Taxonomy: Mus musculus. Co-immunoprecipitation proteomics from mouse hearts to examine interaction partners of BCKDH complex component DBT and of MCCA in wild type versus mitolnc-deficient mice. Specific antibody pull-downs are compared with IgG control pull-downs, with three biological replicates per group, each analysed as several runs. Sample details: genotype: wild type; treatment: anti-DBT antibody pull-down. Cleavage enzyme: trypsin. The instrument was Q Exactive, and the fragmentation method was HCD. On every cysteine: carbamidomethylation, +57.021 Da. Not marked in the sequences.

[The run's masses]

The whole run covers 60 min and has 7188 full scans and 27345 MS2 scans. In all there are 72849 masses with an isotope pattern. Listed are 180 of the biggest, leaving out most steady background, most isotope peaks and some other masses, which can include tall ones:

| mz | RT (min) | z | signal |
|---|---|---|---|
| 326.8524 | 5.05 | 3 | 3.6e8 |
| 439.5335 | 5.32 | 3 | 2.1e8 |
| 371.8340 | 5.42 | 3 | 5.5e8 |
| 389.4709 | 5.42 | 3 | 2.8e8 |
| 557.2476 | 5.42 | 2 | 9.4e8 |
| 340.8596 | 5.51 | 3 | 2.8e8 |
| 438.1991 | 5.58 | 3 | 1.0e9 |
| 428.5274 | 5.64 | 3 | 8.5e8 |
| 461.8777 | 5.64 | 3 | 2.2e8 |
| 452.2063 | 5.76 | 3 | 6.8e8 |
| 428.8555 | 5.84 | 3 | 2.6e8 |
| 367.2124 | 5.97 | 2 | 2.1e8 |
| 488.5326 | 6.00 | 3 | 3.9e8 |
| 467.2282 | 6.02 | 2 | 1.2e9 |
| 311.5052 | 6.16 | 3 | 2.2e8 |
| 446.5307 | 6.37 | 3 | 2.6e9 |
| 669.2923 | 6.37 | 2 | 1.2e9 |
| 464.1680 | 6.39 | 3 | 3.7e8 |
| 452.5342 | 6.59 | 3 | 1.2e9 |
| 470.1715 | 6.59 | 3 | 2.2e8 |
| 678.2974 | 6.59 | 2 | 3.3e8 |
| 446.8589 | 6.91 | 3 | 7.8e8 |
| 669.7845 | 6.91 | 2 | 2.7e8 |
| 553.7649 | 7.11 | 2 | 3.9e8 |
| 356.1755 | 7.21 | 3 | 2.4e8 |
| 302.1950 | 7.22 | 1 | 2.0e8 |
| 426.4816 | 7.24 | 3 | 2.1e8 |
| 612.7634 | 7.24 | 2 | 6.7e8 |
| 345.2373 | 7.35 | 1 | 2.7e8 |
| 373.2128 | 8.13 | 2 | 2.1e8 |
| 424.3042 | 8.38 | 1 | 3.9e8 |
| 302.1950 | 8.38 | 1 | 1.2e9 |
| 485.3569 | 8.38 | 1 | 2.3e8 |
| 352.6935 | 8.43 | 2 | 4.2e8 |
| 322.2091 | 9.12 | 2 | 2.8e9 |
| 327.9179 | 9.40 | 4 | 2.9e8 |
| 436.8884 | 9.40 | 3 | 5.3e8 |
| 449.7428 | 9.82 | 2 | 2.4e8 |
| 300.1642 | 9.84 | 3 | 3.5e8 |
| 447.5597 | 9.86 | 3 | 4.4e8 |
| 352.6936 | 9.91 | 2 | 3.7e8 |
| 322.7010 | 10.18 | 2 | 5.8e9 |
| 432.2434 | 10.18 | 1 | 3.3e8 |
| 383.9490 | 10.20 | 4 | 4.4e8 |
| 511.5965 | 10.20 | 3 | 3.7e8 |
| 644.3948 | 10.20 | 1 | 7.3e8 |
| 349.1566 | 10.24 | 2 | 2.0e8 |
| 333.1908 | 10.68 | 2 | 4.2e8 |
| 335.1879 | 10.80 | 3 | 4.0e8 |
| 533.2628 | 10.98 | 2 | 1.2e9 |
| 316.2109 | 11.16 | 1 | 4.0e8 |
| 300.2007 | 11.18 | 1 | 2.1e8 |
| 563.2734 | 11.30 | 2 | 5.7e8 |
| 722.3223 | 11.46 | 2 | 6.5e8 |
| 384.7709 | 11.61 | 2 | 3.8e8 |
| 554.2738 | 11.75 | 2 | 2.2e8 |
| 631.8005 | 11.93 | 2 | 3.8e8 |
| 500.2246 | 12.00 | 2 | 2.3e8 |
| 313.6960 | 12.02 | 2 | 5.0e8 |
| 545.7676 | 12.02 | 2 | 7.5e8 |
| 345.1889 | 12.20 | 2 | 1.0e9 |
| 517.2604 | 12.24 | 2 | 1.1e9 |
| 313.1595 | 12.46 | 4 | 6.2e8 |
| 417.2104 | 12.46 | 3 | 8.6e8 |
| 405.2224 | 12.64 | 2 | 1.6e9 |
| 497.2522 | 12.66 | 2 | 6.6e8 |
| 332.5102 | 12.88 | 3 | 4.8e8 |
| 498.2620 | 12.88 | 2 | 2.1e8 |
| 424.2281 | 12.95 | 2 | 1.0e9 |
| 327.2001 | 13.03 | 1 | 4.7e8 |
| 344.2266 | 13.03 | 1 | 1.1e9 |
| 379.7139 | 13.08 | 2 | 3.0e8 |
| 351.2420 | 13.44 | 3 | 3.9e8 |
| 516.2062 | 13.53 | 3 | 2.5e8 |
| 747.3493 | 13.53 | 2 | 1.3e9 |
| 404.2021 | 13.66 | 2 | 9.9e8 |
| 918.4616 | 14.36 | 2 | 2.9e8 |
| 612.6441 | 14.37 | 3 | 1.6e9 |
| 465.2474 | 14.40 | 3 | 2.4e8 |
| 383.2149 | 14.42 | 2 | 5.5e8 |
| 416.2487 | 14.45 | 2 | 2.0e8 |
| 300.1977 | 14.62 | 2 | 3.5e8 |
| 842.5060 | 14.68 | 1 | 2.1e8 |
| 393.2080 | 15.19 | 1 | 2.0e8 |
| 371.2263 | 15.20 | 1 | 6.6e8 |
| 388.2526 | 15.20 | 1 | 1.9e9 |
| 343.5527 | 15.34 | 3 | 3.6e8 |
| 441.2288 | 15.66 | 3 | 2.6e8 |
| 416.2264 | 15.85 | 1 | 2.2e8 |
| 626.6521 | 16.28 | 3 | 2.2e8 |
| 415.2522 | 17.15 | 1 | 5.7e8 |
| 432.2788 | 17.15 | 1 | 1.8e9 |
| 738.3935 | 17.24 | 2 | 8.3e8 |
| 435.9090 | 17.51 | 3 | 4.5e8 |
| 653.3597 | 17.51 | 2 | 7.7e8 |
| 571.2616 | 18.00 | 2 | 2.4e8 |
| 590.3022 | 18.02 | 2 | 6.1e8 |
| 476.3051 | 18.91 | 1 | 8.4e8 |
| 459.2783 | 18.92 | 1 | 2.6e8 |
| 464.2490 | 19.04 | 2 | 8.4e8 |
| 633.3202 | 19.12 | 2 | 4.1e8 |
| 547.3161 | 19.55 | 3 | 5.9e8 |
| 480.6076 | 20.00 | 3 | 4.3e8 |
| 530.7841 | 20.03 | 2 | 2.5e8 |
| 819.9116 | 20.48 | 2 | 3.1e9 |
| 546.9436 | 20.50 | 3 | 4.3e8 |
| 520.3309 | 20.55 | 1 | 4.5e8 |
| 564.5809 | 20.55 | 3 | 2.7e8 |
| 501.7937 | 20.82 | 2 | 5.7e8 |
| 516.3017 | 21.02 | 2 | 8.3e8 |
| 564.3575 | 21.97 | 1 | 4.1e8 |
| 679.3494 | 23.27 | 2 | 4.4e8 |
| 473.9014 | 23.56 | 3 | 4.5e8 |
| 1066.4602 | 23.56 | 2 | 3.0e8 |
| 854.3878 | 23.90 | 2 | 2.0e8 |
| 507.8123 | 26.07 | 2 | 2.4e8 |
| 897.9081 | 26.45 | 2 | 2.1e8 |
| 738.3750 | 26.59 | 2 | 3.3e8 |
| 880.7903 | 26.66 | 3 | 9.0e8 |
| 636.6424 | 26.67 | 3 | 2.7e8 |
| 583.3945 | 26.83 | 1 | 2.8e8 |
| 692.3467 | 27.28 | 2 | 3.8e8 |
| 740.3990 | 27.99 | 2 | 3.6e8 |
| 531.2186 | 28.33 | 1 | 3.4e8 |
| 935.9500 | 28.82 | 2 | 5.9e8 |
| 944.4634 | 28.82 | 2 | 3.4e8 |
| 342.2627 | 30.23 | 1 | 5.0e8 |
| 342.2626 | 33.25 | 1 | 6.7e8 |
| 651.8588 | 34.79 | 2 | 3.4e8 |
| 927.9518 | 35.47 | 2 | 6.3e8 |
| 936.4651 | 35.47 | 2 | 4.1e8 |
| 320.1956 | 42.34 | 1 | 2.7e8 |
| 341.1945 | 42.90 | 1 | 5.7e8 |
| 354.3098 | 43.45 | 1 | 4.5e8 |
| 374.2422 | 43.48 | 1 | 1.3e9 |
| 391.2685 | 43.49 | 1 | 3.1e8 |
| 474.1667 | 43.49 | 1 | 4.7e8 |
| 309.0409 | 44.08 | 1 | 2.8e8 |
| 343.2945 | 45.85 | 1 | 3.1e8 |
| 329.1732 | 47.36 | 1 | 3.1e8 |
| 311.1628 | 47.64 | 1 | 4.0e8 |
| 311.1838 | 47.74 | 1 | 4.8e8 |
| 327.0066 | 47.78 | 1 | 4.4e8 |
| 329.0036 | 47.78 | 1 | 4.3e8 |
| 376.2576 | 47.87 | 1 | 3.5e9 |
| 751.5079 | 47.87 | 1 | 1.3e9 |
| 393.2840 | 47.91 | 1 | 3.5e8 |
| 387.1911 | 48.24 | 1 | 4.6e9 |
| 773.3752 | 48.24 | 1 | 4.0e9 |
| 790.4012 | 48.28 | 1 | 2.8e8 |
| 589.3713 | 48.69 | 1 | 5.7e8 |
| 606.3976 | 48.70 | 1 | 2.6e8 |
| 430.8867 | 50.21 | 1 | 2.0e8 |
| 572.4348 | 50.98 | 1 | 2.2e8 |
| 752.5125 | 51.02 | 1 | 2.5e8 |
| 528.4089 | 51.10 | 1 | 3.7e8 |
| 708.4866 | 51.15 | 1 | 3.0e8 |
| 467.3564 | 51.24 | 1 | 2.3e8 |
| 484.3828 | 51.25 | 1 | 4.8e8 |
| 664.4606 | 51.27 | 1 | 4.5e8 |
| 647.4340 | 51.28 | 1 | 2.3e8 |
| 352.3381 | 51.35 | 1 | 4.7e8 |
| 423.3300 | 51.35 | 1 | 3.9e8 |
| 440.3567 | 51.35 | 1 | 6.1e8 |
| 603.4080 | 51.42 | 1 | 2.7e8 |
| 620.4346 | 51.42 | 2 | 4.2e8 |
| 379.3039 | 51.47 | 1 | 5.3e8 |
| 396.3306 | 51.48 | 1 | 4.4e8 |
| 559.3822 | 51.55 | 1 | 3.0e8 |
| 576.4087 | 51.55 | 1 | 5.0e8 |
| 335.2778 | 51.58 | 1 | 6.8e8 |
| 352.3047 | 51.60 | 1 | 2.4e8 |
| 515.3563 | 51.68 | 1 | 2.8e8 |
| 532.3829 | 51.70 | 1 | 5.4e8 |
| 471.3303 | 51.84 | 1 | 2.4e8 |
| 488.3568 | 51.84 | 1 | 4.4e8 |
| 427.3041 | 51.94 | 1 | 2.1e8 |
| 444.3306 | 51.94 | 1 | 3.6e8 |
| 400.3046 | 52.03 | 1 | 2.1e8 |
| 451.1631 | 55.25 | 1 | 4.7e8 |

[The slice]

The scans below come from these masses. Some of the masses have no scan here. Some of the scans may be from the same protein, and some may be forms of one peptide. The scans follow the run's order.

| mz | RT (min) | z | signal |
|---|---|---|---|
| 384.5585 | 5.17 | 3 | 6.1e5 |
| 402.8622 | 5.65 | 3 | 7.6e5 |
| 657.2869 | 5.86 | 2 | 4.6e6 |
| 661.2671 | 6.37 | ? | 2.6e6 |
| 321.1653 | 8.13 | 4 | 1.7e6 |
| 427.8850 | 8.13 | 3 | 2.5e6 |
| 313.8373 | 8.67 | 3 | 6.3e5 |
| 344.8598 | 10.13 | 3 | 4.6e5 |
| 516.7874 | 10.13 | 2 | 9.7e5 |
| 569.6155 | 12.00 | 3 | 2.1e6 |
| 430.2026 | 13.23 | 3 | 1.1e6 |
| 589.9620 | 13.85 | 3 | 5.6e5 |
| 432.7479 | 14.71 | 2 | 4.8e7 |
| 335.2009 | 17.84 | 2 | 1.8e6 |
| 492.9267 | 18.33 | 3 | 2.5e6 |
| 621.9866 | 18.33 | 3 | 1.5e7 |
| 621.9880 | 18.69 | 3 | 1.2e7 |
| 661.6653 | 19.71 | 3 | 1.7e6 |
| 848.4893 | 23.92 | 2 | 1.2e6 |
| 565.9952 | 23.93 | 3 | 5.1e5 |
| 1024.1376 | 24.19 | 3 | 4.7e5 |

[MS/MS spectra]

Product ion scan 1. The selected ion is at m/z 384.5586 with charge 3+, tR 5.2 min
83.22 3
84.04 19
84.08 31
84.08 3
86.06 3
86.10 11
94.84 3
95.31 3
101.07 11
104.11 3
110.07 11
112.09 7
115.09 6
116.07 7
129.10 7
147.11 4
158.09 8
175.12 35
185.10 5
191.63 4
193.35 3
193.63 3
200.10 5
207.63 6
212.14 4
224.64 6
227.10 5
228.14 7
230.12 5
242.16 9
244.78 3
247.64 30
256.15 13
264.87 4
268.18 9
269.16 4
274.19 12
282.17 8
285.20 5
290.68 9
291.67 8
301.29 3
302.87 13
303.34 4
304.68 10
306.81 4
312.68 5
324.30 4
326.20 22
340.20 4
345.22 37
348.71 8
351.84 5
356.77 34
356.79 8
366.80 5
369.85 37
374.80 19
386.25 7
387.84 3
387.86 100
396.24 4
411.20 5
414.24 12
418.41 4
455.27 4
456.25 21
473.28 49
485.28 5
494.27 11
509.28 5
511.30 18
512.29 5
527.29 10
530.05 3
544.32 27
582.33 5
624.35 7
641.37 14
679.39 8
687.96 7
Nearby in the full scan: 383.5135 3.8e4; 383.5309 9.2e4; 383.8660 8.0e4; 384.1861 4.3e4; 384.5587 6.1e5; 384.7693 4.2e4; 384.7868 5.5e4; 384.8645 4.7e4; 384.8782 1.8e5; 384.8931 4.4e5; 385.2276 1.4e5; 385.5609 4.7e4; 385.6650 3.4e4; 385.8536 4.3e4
Candidate sequences:
1. KREPPAQAVR, 99%
Ion assignments:
175.12 → y1 +R
274.19 → y2 +V
345.22 → y3 +A
473.28 → y4 +Q
544.32 → y5 +A
641.37 → y6 +P
285.20 → b2 +KR
414.24 → b3 +E
207.63 → b3++
511.30 → b4 +P
256.15 → b4++
304.68 → b5++ +P
679.39 → b6 +A
340.20 → b6++
158.09 → y1-NH3
455.27 → y4-H2O
456.25 → y4-NH3
527.29 → y5-NH3
624.35 → y6-NH3
312.68 → y6-NH3++
268.18 → b2-NH3
396.24 → b3-H2O
494.27 → b4-NH3
247.64 → b4-NH3++
386.25 → a3
200.10 → int. AQ
227.10 → int. EP
84.04 → E-H2O immonium
84.08 → K-NH3 immonium
101.07 → Q immonium
112.09 → R-NH3 immonium

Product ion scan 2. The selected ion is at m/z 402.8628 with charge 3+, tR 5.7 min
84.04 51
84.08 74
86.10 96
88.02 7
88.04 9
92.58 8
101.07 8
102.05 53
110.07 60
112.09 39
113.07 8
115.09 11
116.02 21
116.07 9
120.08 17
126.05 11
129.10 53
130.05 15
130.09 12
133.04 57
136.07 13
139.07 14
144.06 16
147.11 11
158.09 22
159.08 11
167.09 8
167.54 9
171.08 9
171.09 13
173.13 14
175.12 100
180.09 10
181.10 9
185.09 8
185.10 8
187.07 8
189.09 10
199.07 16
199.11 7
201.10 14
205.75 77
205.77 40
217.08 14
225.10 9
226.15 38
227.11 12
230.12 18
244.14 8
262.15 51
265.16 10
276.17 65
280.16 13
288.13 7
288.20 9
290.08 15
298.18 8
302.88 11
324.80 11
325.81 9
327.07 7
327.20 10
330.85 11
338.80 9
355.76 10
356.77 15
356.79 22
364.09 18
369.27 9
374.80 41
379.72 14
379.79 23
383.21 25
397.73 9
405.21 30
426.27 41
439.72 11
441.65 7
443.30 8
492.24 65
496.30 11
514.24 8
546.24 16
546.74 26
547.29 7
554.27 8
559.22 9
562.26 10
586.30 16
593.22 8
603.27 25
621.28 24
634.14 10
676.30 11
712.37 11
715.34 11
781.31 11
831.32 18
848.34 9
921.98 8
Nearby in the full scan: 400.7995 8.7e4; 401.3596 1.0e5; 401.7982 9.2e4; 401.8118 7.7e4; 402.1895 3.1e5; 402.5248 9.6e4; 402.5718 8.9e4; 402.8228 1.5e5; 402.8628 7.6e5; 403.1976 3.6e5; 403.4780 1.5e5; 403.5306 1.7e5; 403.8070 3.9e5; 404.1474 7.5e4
Candidate sequences:
1. KPTVCESETR, 99%
Ion assignments:
175.12 → y1 +R
276.17 → y2 +T
405.21 → y3 +E
492.24 → y4 +S
621.28 → y5 +E
781.31 → y6 +C
226.15 → b2 +KP
327.20 → b3 +T
426.27 → b4 +V
586.30 → b5 +C
715.34 → b6 +E
158.09 → y1-NH3
603.27 → y5-H2O
280.16 → int. PTV-H2O
298.18 → int. PTV
84.04 → E-H2O immonium
84.08 → K-NH3 immonium
102.05 → E immonium
112.09 → R-NH3 immonium
133.04 → C(cam) immonium

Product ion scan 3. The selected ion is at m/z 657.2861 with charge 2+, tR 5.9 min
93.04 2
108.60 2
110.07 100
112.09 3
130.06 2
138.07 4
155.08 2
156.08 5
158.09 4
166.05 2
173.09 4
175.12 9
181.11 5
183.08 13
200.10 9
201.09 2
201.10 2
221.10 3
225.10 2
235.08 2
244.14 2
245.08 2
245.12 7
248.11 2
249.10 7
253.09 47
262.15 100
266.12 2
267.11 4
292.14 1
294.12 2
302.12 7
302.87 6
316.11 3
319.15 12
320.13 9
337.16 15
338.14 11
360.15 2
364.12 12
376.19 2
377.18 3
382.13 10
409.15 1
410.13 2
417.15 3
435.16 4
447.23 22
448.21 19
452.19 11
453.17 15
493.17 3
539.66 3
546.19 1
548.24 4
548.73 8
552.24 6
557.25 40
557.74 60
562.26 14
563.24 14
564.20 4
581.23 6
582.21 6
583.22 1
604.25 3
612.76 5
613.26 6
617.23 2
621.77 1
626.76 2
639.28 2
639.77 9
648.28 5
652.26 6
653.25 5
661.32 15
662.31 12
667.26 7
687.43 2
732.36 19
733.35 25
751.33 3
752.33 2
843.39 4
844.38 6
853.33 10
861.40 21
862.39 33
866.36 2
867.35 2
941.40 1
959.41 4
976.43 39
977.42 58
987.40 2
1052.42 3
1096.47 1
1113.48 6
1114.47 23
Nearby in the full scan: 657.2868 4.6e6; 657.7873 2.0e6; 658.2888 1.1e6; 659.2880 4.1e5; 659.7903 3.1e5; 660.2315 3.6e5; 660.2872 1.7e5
Candidate sequences:
1. QEEQSKDANSR, carrying a sodium ion in place of a proton (+21.982 Da) at an undetermined site, 55%
2. another sequence or form, 45%
Ion assignments:
175.12 → y1 +R
262.15 → y2 +S
376.19 → y3 +N
447.23 → y4 +A
562.26 → y5 +D
752.33 → b6
867.35 → b7 +D
1052.42 → b9 +AN
158.09 → y1-NH3
244.14 → y2-H2O
245.12 → y2-NH3
648.28 → prec-H2O++
112.09 → R-NH3 immonium

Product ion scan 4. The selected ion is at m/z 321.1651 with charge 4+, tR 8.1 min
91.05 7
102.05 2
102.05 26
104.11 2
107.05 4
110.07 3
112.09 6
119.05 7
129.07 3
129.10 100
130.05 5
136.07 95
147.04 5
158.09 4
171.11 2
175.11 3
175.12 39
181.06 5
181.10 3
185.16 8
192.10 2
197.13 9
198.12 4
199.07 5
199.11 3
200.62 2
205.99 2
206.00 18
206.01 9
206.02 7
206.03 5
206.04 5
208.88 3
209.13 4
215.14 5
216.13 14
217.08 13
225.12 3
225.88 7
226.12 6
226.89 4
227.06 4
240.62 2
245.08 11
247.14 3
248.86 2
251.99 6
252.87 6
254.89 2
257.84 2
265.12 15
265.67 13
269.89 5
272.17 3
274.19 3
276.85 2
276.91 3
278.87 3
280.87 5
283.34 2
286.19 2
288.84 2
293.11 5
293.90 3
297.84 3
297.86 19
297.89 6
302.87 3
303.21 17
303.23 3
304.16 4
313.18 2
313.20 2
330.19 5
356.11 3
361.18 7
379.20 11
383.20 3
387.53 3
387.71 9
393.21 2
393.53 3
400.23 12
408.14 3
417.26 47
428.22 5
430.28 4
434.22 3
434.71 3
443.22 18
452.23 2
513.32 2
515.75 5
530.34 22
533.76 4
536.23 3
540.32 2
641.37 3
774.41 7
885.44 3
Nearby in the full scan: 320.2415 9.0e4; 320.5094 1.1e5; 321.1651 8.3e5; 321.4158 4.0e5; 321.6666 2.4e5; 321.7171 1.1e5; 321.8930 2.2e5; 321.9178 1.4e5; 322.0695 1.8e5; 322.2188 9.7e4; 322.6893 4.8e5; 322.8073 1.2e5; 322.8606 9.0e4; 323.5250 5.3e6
Candidate sequences:
1. SKYEDEINKR, 98%
Ion assignments:
175.12 → y1 +R
303.21 → y2 +K
417.26 → y3 +N
209.13 → y3++
530.34 → y4 +I
265.67 → y4++
330.19 → y5++ +E
774.41 → y6 +D
387.71 → y6++
452.23 → y7++ +E
533.76 → y8++ +Y
216.13 → b2 +SK
379.20 → b3 +Y
158.09 → y1-NH3
286.19 → y2-NH3
400.23 → y3-NH3
200.62 → y3-NH3++
513.32 → y4-NH3
641.37 → y5-H2O
885.44 → y7-H2O
443.22 → y7-H2O++
198.12 → b2-H2O
199.11 → b2-NH3
361.18 → b3-H2O
181.10 → b3-H2O++
217.08 → int. ED-CO
227.06 → int. ED-H2O
245.08 → int. ED
265.12 → int. YE-CO
293.11 → int. YE
408.14 → int. YED
536.23 → int. KYED
102.05 → E immonium
112.09 → R-NH3 immonium
136.07 → Y immonium

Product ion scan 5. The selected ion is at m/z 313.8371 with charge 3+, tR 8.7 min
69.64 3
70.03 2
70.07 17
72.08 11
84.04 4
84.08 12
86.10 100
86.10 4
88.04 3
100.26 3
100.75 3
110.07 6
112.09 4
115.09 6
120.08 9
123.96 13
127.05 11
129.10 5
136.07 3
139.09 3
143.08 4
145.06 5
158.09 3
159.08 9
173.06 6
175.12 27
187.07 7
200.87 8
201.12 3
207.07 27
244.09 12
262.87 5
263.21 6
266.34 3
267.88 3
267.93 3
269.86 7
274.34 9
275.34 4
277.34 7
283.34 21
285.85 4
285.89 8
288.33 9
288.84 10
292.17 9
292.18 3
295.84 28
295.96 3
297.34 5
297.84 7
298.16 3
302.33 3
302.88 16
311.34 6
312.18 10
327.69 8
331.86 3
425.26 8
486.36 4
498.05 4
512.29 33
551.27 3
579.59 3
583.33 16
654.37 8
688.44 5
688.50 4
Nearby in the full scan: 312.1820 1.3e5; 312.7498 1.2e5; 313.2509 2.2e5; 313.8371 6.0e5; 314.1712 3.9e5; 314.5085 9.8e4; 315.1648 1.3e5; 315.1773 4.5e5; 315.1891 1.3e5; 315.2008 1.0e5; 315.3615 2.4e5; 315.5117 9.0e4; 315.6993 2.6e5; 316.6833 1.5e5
Candidate sequences:
1. LGDAASLHR, 99%
Ion assignments:
175.12 → y1 +R
312.18 → y2 +H
425.26 → y3 +L
512.29 → y4 +S
583.33 → y5 +A
292.17 → y5++
654.37 → y6 +A
327.69 → y6++
158.09 → y1-NH3
244.09 → int. GDA
86.10 → L/I immonium
88.04 → D immonium
110.07 → H immonium
112.09 → R-NH3 immonium

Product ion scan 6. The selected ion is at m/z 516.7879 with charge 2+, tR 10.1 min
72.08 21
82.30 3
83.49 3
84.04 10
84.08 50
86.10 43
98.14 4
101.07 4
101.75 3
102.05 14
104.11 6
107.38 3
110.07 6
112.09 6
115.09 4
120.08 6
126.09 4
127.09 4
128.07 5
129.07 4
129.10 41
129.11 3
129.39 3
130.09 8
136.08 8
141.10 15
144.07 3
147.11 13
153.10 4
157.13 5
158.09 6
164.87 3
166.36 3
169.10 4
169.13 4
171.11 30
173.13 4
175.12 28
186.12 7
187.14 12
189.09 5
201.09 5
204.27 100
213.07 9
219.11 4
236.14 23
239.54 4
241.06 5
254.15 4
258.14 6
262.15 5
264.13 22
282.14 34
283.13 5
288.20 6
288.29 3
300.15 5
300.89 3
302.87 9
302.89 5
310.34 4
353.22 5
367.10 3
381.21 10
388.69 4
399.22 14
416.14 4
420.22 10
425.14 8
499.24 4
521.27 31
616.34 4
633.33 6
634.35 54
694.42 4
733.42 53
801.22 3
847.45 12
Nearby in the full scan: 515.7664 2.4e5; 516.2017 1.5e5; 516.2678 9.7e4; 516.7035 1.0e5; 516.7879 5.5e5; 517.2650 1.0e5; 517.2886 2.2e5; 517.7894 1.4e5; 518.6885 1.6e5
Candidate sequences:
1. [+42.0106]-KEVLNM[+15.9949]LK, 85%
2. another sequence or form, 15%
Ion assignments:
147.11 → y1 +K
521.27 → y4 +NM[+15.9949]L
634.35 → y5 +L
733.42 → y6 +V
171.11 → b1 +[+42.0106]-K
300.15 → b2 +E
399.22 → b3 +V
129.10 → y1-H2O
130.09 → y1-NH3
282.14 → b2-H2O
283.13 → b2-NH3
381.21 → b3-H2O
72.08 → V immonium
84.04 → E-H2O immonium
84.08 → K-NH3 immonium
86.10 → L/I immonium
102.05 → E immonium

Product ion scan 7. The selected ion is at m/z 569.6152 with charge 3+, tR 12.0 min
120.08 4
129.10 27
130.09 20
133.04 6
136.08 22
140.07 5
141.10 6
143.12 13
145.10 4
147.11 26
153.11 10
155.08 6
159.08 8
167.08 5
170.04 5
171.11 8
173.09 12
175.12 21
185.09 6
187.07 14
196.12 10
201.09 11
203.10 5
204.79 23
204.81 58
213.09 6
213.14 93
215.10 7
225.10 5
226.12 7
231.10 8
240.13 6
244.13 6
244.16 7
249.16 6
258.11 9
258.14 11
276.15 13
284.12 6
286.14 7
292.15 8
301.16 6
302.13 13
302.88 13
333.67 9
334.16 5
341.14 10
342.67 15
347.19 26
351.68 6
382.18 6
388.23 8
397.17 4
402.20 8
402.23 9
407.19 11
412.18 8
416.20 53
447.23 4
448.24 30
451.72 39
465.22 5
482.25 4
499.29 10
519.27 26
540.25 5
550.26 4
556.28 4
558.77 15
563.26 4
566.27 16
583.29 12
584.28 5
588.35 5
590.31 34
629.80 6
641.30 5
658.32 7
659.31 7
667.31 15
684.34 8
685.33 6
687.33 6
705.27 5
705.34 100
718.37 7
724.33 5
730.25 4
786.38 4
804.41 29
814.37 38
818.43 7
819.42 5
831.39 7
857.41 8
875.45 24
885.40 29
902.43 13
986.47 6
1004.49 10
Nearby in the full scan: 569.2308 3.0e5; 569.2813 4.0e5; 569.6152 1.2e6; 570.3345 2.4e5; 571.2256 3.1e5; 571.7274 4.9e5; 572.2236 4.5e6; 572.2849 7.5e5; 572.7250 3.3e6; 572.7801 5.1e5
Candidate sequences: no peptide assigned

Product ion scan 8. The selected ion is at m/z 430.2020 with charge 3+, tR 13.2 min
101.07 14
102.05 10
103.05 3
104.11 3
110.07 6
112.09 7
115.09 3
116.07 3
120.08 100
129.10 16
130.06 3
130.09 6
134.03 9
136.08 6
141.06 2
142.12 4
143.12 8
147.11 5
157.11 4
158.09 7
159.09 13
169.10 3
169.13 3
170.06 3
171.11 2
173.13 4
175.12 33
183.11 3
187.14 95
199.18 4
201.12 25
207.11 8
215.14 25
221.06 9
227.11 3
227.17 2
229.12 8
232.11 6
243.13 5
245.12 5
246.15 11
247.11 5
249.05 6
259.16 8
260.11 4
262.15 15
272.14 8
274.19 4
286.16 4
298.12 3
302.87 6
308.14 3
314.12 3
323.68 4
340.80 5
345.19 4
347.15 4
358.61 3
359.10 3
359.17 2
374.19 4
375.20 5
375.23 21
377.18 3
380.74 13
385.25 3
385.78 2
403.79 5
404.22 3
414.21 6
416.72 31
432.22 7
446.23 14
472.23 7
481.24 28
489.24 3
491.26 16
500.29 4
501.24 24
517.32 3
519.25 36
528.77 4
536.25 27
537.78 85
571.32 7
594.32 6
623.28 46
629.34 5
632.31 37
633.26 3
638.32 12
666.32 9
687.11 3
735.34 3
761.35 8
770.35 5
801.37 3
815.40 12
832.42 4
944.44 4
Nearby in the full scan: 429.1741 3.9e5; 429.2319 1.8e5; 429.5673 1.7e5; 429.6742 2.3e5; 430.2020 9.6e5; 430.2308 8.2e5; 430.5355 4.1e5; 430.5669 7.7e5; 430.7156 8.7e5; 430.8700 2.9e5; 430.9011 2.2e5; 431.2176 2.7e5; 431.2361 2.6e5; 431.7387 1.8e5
Candidate sequences: none found

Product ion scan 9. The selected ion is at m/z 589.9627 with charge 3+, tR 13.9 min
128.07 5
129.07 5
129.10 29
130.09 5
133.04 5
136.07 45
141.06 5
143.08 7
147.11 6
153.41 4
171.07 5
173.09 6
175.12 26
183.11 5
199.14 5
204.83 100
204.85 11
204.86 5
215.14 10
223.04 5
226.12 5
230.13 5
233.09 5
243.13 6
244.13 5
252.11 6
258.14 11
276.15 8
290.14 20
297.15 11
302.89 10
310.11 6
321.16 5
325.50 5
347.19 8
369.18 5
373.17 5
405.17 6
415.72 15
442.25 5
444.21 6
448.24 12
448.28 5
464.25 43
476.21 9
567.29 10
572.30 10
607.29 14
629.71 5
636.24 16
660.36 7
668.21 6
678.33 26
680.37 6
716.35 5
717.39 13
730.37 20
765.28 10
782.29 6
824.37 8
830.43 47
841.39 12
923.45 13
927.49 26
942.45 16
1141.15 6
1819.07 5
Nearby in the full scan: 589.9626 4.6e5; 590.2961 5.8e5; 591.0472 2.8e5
Candidate sequences:
1. NHGANLAYPP[+15.9949]GSTSPIR, 90%
Ion assignments:
175.12 → y1 +R
660.36 → y6
717.39 → y7 +G
830.43 → y8 +P[+15.9949]
415.72 → y8++
927.49 → y9 +P
464.25 → y9++
730.37 → y14++
252.11 → b2 +NH
607.29 → b6
678.33 → b7 +A
841.39 → b8 +Y
824.37 → b8-NH3
129.07 → int. GA
143.08 → int. P[+15.9949]G-CO
171.07 → int. P[+15.9949]G
373.17 → int. STSP
136.07 → Y immonium

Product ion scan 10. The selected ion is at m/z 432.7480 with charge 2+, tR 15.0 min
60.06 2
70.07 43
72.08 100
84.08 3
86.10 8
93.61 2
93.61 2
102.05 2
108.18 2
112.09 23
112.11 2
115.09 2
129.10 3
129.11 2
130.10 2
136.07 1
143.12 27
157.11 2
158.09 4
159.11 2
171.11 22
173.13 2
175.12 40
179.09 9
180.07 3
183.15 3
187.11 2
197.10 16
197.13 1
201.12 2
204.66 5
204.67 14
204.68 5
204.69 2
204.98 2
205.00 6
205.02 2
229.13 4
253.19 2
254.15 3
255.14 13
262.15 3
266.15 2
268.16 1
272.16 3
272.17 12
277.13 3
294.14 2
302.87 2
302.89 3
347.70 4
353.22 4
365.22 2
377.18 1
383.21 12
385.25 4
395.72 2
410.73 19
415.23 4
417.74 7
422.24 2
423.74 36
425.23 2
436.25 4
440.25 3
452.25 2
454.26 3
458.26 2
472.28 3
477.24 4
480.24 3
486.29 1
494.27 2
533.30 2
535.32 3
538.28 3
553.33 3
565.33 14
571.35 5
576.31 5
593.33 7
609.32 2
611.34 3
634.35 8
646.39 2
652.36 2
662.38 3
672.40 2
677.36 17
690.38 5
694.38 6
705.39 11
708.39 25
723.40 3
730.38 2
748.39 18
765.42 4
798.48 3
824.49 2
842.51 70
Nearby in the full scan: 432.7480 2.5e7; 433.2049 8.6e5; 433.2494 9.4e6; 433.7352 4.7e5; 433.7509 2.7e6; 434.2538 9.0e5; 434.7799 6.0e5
Candidate sequences:
1. LGN[+0.9840]PPLPR, 75%
2. another sequence or form, 25%
Ion assignments:
175.12 → y1 +R
272.17 → y2 +P
385.25 → y3 +L
694.38 → y6 +N[+0.9840]PP
347.70 → y6++
171.11 → b2 +LG
480.24 → b5 +N[+0.9840]PP
593.33 → b6 +L
690.38 → b7 +P
157.11 → y1-H2O
158.09 → y1-NH3
255.14 → y2-NH3
677.36 → y6-NH3
143.12 → a2
452.25 → a5
565.33 → a6
662.38 → a7
423.74 → prec-H2O++
70.07 → P immonium
86.10 → L/I immonium
112.09 → R-NH3 immonium
129.11 → R immonium

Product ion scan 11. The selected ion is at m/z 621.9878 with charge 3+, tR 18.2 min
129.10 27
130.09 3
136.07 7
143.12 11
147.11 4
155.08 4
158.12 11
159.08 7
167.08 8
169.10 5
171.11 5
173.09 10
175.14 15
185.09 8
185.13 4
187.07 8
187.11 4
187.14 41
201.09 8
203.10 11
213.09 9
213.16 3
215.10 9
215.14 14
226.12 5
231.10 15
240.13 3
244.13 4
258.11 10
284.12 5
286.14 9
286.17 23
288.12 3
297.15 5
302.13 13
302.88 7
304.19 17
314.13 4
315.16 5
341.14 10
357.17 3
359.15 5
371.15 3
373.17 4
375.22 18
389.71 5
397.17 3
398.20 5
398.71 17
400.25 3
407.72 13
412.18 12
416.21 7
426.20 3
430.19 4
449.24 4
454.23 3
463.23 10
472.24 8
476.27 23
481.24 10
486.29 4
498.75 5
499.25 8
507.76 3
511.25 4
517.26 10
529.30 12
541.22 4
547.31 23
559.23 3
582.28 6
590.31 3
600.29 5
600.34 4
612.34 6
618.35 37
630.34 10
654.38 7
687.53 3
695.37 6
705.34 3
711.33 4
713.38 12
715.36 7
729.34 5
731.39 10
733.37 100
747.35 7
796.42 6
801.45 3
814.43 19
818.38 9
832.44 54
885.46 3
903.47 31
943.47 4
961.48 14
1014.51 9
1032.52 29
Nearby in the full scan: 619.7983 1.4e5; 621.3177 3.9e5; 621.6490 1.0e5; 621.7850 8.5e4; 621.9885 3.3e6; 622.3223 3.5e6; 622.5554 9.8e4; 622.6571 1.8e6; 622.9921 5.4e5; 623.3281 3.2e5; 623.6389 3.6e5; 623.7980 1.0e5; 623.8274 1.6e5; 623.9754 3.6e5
Candidate sequences:
1. HCVK[+14.0157]GVTEAHVDQKNK, 20%
2. GEPGFRGPPGPYGRPGHK via the M+1 peak, 15%
3. another sequence or form, 65%
The fragments do not clearly separate these candidates.
Ion assignments, taking the likeliest candidate:
147.11 → y1 +K
397.17 → b3 +HCV
695.37 → b6 +K[+14.0157]GV
796.42 → b7 +T
398.71 → b7++
463.23 → b8++ +E
498.75 → b9++ +A
129.10 → y1-H2O
130.09 → y1-NH3
244.13 → y2-NH3
389.71 → b7-H2O++
454.23 → b8-H2O++

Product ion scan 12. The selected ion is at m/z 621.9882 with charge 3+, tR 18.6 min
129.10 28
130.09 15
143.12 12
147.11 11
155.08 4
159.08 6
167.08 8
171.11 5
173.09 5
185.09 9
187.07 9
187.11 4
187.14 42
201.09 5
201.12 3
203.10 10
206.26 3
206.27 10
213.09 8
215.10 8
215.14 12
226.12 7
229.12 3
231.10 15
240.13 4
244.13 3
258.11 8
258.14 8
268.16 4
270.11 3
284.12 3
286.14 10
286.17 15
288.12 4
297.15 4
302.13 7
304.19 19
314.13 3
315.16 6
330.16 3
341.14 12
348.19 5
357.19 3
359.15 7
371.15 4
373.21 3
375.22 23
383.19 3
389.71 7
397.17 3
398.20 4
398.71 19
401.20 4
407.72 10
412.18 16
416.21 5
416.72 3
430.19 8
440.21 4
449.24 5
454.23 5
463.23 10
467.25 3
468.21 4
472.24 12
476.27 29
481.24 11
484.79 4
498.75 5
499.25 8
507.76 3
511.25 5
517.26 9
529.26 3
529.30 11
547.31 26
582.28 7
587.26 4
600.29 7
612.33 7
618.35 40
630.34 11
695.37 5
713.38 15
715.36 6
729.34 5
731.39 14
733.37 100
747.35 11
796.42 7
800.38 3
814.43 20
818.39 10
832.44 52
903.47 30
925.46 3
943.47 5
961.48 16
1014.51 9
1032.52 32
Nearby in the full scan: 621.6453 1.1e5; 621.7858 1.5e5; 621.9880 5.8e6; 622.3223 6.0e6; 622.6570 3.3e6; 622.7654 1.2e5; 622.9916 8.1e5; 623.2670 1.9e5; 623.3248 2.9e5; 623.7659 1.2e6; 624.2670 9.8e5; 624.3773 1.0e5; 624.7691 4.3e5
Candidate sequences: no confident match

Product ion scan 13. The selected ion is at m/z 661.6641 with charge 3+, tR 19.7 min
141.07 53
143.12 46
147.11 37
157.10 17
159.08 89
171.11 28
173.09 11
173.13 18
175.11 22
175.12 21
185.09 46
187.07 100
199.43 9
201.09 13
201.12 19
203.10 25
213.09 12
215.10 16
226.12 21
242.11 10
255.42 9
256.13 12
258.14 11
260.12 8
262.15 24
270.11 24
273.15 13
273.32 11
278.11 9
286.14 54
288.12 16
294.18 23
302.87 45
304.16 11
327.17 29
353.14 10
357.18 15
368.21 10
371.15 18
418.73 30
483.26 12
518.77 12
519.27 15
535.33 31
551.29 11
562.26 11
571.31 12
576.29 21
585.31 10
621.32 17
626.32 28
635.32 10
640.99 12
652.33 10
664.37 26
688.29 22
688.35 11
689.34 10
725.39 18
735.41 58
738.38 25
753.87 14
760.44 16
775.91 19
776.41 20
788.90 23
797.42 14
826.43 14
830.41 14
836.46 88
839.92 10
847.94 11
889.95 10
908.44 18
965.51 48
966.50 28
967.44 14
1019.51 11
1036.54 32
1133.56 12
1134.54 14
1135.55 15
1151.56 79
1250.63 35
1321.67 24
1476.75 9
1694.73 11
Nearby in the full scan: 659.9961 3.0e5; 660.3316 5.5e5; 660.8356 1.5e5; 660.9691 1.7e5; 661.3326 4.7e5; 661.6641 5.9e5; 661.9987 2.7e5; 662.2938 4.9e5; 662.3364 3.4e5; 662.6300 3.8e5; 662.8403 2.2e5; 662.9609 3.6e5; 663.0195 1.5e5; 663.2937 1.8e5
Candidate sequences:
1. ESKRQFIFDVVN[+0.9840]EGGEK, 25%
2. another sequence or form, 75%
Ion assignments:
147.11 → y1 +K
260.12 → y5++
173.09 → b3++ +ESK
776.41 → b6 +RQF
1036.54 → b8 +IF
518.77 → b8++
1151.56 → b9 +D
576.29 → b9++
1250.63 → b10 +V
258.14 → y2-H2O
327.17 → b3-H2O
483.26 → b4-H2O
1019.51 → b8-NH3
1133.56 → b9-H2O
1134.54 → b9-NH3
788.90 → b13-NH3++
519.27 → b8++ 13C
1135.55 → b9-NH3 13C

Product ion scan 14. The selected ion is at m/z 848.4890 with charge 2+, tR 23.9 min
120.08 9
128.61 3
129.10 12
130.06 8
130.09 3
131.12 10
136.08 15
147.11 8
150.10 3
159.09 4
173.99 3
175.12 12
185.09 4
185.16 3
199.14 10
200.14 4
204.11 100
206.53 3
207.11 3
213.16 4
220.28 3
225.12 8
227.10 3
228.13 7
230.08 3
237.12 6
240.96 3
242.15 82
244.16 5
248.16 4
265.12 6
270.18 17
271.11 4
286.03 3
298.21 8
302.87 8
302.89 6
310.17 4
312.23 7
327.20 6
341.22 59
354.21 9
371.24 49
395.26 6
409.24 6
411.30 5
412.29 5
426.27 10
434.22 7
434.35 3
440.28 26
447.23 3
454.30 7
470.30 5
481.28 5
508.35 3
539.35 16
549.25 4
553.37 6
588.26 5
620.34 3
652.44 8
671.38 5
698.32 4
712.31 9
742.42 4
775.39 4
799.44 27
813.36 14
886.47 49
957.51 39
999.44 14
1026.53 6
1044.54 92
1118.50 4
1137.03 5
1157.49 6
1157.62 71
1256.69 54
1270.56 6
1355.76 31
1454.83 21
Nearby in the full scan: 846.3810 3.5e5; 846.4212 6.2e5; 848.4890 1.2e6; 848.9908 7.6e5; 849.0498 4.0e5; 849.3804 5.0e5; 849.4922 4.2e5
Candidate sequences:
1. IQVVVLSASGANSVPVR, 99%
Ion assignments:
175.12 → y1 +R
371.24 → y3 +PV
470.30 → y4 +V
671.38 → y6 +NS
742.42 → y7 +A
799.44 → y8 +G
886.47 → y9 +S
957.51 → y10 +A
1044.54 → y11 +S
1157.62 → y12 +L
1256.69 → y13 +V
1355.76 → y14 +V
1454.83 → y15 +V
242.15 → b2 +IQ
341.22 → b3 +V
440.28 → b4 +V
539.35 → b5 +V
652.44 → b6 +L
354.21 → y3-NH3
1026.53 → y11-H2O
620.34 → y13-NH3++
225.12 → b2-NH3
412.29 → a4
185.16 → int. VL-CO
199.14 → int. VV
200.14 → int. QV-CO
213.16 → int. VL
228.13 → int. QV
298.21 → int. VVV
312.23 → int. VVL
327.20 → int. QVV
411.30 → int. VVVL
426.27 → int. QVVV

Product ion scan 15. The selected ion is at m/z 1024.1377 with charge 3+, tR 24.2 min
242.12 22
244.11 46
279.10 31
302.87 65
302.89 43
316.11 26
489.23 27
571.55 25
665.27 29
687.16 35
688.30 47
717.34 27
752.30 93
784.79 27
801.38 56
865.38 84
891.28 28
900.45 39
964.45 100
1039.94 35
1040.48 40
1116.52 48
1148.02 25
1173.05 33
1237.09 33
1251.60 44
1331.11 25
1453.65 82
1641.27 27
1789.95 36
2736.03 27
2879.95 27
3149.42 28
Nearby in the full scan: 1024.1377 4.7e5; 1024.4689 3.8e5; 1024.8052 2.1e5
Candidate sequences:
1. TLYDAELSQMQSHISDTSVVLSM[+15.9949]DNNR, 60%
2. another sequence or form, 40%
Ion assignments:
665.27 → y5
752.30 → y6 +S
865.38 → y7 +L
964.45 → y8 +V
1251.60 → y11 +TSV
1453.65 → y13 +SD
688.30 → y6-CH4SO
801.38 → y7-CH4SO
900.45 → y8-CH4SO
316.11 → int. DAE

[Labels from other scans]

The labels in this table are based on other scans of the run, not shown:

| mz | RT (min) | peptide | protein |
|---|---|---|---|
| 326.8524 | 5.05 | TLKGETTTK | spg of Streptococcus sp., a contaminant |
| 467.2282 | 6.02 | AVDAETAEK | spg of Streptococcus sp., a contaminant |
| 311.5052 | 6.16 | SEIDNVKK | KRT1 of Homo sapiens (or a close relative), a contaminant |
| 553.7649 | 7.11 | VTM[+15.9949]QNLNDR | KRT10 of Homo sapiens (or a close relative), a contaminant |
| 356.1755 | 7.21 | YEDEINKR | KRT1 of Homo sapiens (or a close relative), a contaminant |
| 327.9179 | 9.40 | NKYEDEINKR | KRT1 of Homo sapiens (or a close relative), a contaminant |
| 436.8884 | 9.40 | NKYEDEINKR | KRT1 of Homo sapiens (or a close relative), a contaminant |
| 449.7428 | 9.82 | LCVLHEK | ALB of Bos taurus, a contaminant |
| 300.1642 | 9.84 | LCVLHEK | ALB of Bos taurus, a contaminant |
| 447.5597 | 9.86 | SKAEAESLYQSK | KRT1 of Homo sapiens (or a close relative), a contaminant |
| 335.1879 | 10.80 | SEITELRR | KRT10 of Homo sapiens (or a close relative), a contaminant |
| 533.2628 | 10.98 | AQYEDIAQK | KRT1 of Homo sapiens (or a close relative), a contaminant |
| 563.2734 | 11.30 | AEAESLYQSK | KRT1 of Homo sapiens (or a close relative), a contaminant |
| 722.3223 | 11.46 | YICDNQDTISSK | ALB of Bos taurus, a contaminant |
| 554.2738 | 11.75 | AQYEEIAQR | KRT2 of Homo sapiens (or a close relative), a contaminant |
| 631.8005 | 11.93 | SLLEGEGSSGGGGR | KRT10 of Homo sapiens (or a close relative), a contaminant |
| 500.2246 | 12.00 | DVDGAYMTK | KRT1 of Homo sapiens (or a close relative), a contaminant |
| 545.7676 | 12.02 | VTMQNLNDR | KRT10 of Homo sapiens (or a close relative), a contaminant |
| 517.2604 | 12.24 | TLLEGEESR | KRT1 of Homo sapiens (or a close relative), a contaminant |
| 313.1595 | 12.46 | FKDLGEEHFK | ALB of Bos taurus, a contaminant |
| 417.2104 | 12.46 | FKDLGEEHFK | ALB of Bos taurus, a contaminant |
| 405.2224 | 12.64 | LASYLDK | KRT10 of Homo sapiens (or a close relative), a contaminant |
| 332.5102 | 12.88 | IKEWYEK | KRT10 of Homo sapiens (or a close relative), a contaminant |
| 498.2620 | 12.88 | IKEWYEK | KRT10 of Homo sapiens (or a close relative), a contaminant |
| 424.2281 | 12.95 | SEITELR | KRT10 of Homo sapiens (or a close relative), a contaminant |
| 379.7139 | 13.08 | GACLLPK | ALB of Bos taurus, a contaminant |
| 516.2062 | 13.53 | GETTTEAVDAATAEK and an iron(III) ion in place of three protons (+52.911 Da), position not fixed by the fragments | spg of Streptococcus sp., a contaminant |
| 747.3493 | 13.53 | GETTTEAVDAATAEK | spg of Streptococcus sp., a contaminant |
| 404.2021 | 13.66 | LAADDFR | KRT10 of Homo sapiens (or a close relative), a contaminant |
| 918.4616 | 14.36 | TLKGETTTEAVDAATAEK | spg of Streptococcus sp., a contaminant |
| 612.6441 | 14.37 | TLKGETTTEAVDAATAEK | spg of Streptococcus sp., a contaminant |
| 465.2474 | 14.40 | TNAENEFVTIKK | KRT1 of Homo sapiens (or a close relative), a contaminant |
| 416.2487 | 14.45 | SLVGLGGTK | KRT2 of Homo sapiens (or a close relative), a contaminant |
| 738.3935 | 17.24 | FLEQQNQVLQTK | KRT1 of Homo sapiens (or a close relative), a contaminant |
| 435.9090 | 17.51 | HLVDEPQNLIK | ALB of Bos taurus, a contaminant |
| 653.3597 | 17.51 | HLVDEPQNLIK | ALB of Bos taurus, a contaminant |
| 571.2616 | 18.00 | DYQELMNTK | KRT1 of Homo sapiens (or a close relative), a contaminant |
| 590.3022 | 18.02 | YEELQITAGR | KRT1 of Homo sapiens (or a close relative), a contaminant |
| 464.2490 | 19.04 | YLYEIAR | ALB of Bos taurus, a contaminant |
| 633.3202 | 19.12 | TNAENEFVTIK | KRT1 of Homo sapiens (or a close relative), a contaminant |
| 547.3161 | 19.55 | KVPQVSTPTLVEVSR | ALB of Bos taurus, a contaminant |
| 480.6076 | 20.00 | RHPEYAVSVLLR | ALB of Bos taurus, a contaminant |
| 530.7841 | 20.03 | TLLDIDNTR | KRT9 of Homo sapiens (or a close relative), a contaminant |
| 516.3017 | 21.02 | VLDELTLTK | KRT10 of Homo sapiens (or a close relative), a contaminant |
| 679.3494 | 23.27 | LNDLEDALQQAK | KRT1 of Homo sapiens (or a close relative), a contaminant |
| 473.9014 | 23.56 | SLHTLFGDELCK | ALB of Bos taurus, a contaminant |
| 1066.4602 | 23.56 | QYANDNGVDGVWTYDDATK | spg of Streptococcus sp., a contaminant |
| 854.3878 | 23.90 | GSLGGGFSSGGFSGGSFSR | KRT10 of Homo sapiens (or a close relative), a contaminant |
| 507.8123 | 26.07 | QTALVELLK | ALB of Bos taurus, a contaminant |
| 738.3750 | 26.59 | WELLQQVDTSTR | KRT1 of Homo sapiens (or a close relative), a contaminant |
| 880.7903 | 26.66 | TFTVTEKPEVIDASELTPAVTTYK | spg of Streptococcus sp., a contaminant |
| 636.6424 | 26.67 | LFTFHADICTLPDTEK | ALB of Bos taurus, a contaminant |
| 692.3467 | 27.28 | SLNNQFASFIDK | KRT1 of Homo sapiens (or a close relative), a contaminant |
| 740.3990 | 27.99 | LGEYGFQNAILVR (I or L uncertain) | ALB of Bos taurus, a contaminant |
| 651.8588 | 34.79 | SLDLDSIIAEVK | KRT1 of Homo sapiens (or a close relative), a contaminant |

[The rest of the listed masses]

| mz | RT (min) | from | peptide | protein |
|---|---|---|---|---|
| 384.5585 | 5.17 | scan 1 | KREPPAQAVR | Speg |
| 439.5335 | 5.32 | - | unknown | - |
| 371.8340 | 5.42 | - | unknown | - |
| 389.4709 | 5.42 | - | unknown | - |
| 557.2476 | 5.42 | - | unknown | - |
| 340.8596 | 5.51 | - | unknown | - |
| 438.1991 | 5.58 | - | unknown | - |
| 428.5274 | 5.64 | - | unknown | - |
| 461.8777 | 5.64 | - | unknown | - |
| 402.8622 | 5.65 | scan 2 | KPTVCESETR | Speg |
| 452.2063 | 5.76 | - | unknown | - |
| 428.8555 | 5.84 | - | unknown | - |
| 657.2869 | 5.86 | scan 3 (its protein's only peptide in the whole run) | QEEQSKDANSR plus a sodium ion in place of a proton (+21.982 Da), site not determined (uncertain) | Svil, if the peptide is right (rests on one peptide) |
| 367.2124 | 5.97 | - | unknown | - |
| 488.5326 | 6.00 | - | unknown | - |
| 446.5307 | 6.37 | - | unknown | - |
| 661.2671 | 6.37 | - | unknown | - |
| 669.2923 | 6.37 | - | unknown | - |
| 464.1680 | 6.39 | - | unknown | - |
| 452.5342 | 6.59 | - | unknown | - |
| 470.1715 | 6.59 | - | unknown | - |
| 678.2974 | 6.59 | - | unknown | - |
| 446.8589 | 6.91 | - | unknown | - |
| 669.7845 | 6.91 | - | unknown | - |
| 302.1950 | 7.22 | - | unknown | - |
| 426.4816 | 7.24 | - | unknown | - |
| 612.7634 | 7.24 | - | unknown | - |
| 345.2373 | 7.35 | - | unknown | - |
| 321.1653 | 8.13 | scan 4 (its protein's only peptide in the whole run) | SKYEDEINKR | Krt6a (or a close relative), a contaminant (rests on one peptide) |
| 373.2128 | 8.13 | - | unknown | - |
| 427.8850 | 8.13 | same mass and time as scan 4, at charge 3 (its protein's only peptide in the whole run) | SKYEDEINKR | Krt6a (or a close relative), a contaminant (rests on one peptide) |
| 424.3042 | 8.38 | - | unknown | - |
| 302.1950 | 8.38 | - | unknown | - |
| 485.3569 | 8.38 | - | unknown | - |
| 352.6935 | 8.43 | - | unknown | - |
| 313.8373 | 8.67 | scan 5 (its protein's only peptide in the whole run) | LGDAASLHR | Nrap (rests on one peptide) |
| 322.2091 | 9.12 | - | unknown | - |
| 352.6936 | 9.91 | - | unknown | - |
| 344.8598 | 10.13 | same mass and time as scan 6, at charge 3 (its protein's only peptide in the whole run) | [+42.0106]-KEVLNM[+15.9949]LK | Glg1 (rests on one peptide) |
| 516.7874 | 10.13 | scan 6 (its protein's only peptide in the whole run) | [+42.0106]-KEVLNM[+15.9949]LK | Glg1 (rests on one peptide) |
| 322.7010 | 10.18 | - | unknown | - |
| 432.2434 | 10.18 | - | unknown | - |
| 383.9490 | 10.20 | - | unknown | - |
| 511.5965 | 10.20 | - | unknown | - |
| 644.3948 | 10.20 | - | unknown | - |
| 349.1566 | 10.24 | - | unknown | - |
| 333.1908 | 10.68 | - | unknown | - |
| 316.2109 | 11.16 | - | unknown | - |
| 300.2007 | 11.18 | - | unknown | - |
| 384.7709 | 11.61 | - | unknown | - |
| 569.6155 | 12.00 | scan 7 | unknown | - |
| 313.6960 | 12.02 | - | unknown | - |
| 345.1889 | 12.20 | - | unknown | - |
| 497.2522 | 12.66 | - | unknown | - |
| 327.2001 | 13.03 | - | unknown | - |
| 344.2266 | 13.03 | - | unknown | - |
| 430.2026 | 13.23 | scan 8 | unknown | - |
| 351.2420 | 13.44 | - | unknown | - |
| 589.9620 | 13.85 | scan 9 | NHGANLAYPP[+15.9949]GSTSPIR | Hspg2 |
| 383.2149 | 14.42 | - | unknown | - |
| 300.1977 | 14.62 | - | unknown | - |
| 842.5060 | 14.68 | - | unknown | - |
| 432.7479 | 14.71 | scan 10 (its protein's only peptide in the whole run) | LGN[+0.9840]PPLPR (uncertain) | Fam120c, if the peptide is right (rests on one peptide) |
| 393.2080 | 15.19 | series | likely a PEG-type polymer or detergent, in a series 44.026 Da apart in neutral mass | - |
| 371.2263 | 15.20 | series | likely a PEG-type polymer or detergent, in a series 44.026 Da apart in neutral mass | - |
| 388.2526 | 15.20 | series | likely a PEG-type polymer or detergent, in a series 44.026 Da apart in neutral mass | - |
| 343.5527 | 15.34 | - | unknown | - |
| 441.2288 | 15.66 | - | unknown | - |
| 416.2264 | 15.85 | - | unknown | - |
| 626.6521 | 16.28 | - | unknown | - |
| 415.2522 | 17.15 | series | likely a PEG-type polymer or detergent, in a series 44.026 Da apart in neutral mass | - |
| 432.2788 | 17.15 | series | likely a PEG-type polymer or detergent, in a series 44.026 Da apart in neutral mass | - |
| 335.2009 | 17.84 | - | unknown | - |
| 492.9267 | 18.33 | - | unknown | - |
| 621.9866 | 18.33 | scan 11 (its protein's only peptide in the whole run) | HCVK[+14.0157]GVTEAHVDQKNK (only a guess) | Gatd3, if the peptide is right (rests on one peptide) |
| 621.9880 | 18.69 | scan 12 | unknown | - |
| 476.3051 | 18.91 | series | likely a PEG-type polymer or detergent, in a series 44.026 Da apart in neutral mass | - |
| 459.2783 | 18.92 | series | likely a PEG-type polymer or detergent, in a series 44.026 Da apart in neutral mass | - |
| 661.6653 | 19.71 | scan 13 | ESKRQFIFDVVN[+0.9840]EGGEK (only a guess) | Ryr2, if the peptide is right |
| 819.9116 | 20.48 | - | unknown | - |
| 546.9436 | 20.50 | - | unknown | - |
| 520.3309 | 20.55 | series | likely a PEG-type polymer or detergent, in a series 44.026 Da apart in neutral mass | - |
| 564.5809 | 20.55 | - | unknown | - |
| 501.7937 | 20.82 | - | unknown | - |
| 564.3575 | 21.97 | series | likely a PEG-type polymer or detergent, in a series 44.026 Da apart in neutral mass | - |
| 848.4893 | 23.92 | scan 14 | IQVVVLSASGANSVPVR | Hspg2 |
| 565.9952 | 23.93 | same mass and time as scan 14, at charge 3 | IQVVVLSASGANSVPVR | Hspg2 |
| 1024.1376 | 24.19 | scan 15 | TLYDAELSQMQSHISDTSVVLSM[+15.9949]DNNR (uncertain) | - |
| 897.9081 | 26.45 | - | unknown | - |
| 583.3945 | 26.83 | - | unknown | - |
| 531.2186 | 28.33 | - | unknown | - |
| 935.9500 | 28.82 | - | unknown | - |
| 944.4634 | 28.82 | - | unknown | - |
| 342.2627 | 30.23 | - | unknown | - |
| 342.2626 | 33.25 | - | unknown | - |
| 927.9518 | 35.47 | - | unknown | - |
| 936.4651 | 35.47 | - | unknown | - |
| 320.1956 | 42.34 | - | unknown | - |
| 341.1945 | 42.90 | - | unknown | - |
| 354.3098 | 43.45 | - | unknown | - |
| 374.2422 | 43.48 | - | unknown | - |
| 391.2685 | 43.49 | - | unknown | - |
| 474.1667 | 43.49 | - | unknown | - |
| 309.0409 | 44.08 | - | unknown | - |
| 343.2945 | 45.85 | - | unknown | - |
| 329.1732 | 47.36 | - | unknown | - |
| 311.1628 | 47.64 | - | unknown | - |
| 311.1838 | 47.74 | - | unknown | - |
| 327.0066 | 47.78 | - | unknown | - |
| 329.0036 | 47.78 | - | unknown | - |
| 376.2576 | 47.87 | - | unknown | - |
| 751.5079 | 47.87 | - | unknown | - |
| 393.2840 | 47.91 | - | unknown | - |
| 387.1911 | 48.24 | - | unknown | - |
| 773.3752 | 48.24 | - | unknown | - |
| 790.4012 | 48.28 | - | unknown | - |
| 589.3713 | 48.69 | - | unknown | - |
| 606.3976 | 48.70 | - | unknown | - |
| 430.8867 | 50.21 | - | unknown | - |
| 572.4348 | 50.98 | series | likely a PEG-type polymer or detergent, in a series 44.026 Da apart in neutral mass | - |
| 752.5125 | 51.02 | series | likely a PEG-type polymer or detergent, in a series 44.026 Da apart in neutral mass | - |
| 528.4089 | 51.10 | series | likely a PEG-type polymer or detergent, in a series 44.026 Da apart in neutral mass | - |
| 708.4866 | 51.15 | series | likely a PEG-type polymer or detergent, in a series 44.026 Da apart in neutral mass | - |
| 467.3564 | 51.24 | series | likely a PEG-type polymer or detergent, in a series 44.026 Da apart in neutral mass | - |
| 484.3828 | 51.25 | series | likely a PEG-type polymer or detergent, in a series 44.026 Da apart in neutral mass | - |
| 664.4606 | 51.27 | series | likely a PEG-type polymer or detergent, in a series 44.026 Da apart in neutral mass | - |
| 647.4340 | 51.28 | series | likely a PEG-type polymer or detergent, in a series 44.026 Da apart in neutral mass | - |
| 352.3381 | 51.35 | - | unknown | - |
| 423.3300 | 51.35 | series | likely a PEG-type polymer or detergent, in a series 44.026 Da apart in neutral mass | - |
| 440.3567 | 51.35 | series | likely a PEG-type polymer or detergent, in a series 44.026 Da apart in neutral mass | - |
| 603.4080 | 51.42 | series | likely a PEG-type polymer or detergent, in a series 44.026 Da apart in neutral mass | - |
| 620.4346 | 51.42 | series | likely a PEG-type polymer or detergent, in a series 44.026 Da apart in neutral mass | - |
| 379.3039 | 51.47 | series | likely a PEG-type polymer or detergent, in a series 44.026 Da apart in neutral mass | - |
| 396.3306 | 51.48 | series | likely a PEG-type polymer or detergent, in a series 44.026 Da apart in neutral mass | - |
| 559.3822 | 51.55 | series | likely a PEG-type polymer or detergent, in a series 44.026 Da apart in neutral mass | - |
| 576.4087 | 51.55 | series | likely a PEG-type polymer or detergent, in a series 44.026 Da apart in neutral mass | - |
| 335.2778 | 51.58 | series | likely a PEG-type polymer or detergent, in a series 44.026 Da apart in neutral mass | - |
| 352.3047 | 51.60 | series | likely a PEG-type polymer or detergent, in a series 44.026 Da apart in neutral mass | - |
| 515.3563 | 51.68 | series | likely a PEG-type polymer or detergent, in a series 44.026 Da apart in neutral mass | - |
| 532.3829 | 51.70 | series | likely a PEG-type polymer or detergent, in a series 44.026 Da apart in neutral mass | - |
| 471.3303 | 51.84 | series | likely a PEG-type polymer or detergent, in a series 44.026 Da apart in neutral mass | - |
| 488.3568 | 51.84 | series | likely a PEG-type polymer or detergent, in a series 44.026 Da apart in neutral mass | - |
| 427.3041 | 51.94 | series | likely a PEG-type polymer or detergent, in a series 44.026 Da apart in neutral mass | - |
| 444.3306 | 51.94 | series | likely a PEG-type polymer or detergent, in a series 44.026 Da apart in neutral mass | - |
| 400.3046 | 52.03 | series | likely a PEG-type polymer or detergent, in a series 44.026 Da apart in neutral mass | - |
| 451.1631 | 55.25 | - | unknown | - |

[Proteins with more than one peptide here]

- Scans 1 and 2: 2 peptides of Striated muscle-specific serine/threonine-protein kinase (Speg, Q62407). These scans cover residues 635-644 and 1693-1702 of its 3262 residues.
- Scans 9 and 14: 2 peptides of Basement membrane-specific heparan sulfate proteoglycan core protein (Hspg2, E9PZ16). These scans cover residues 2037-2053 and 2328-2344 of its 4383 residues.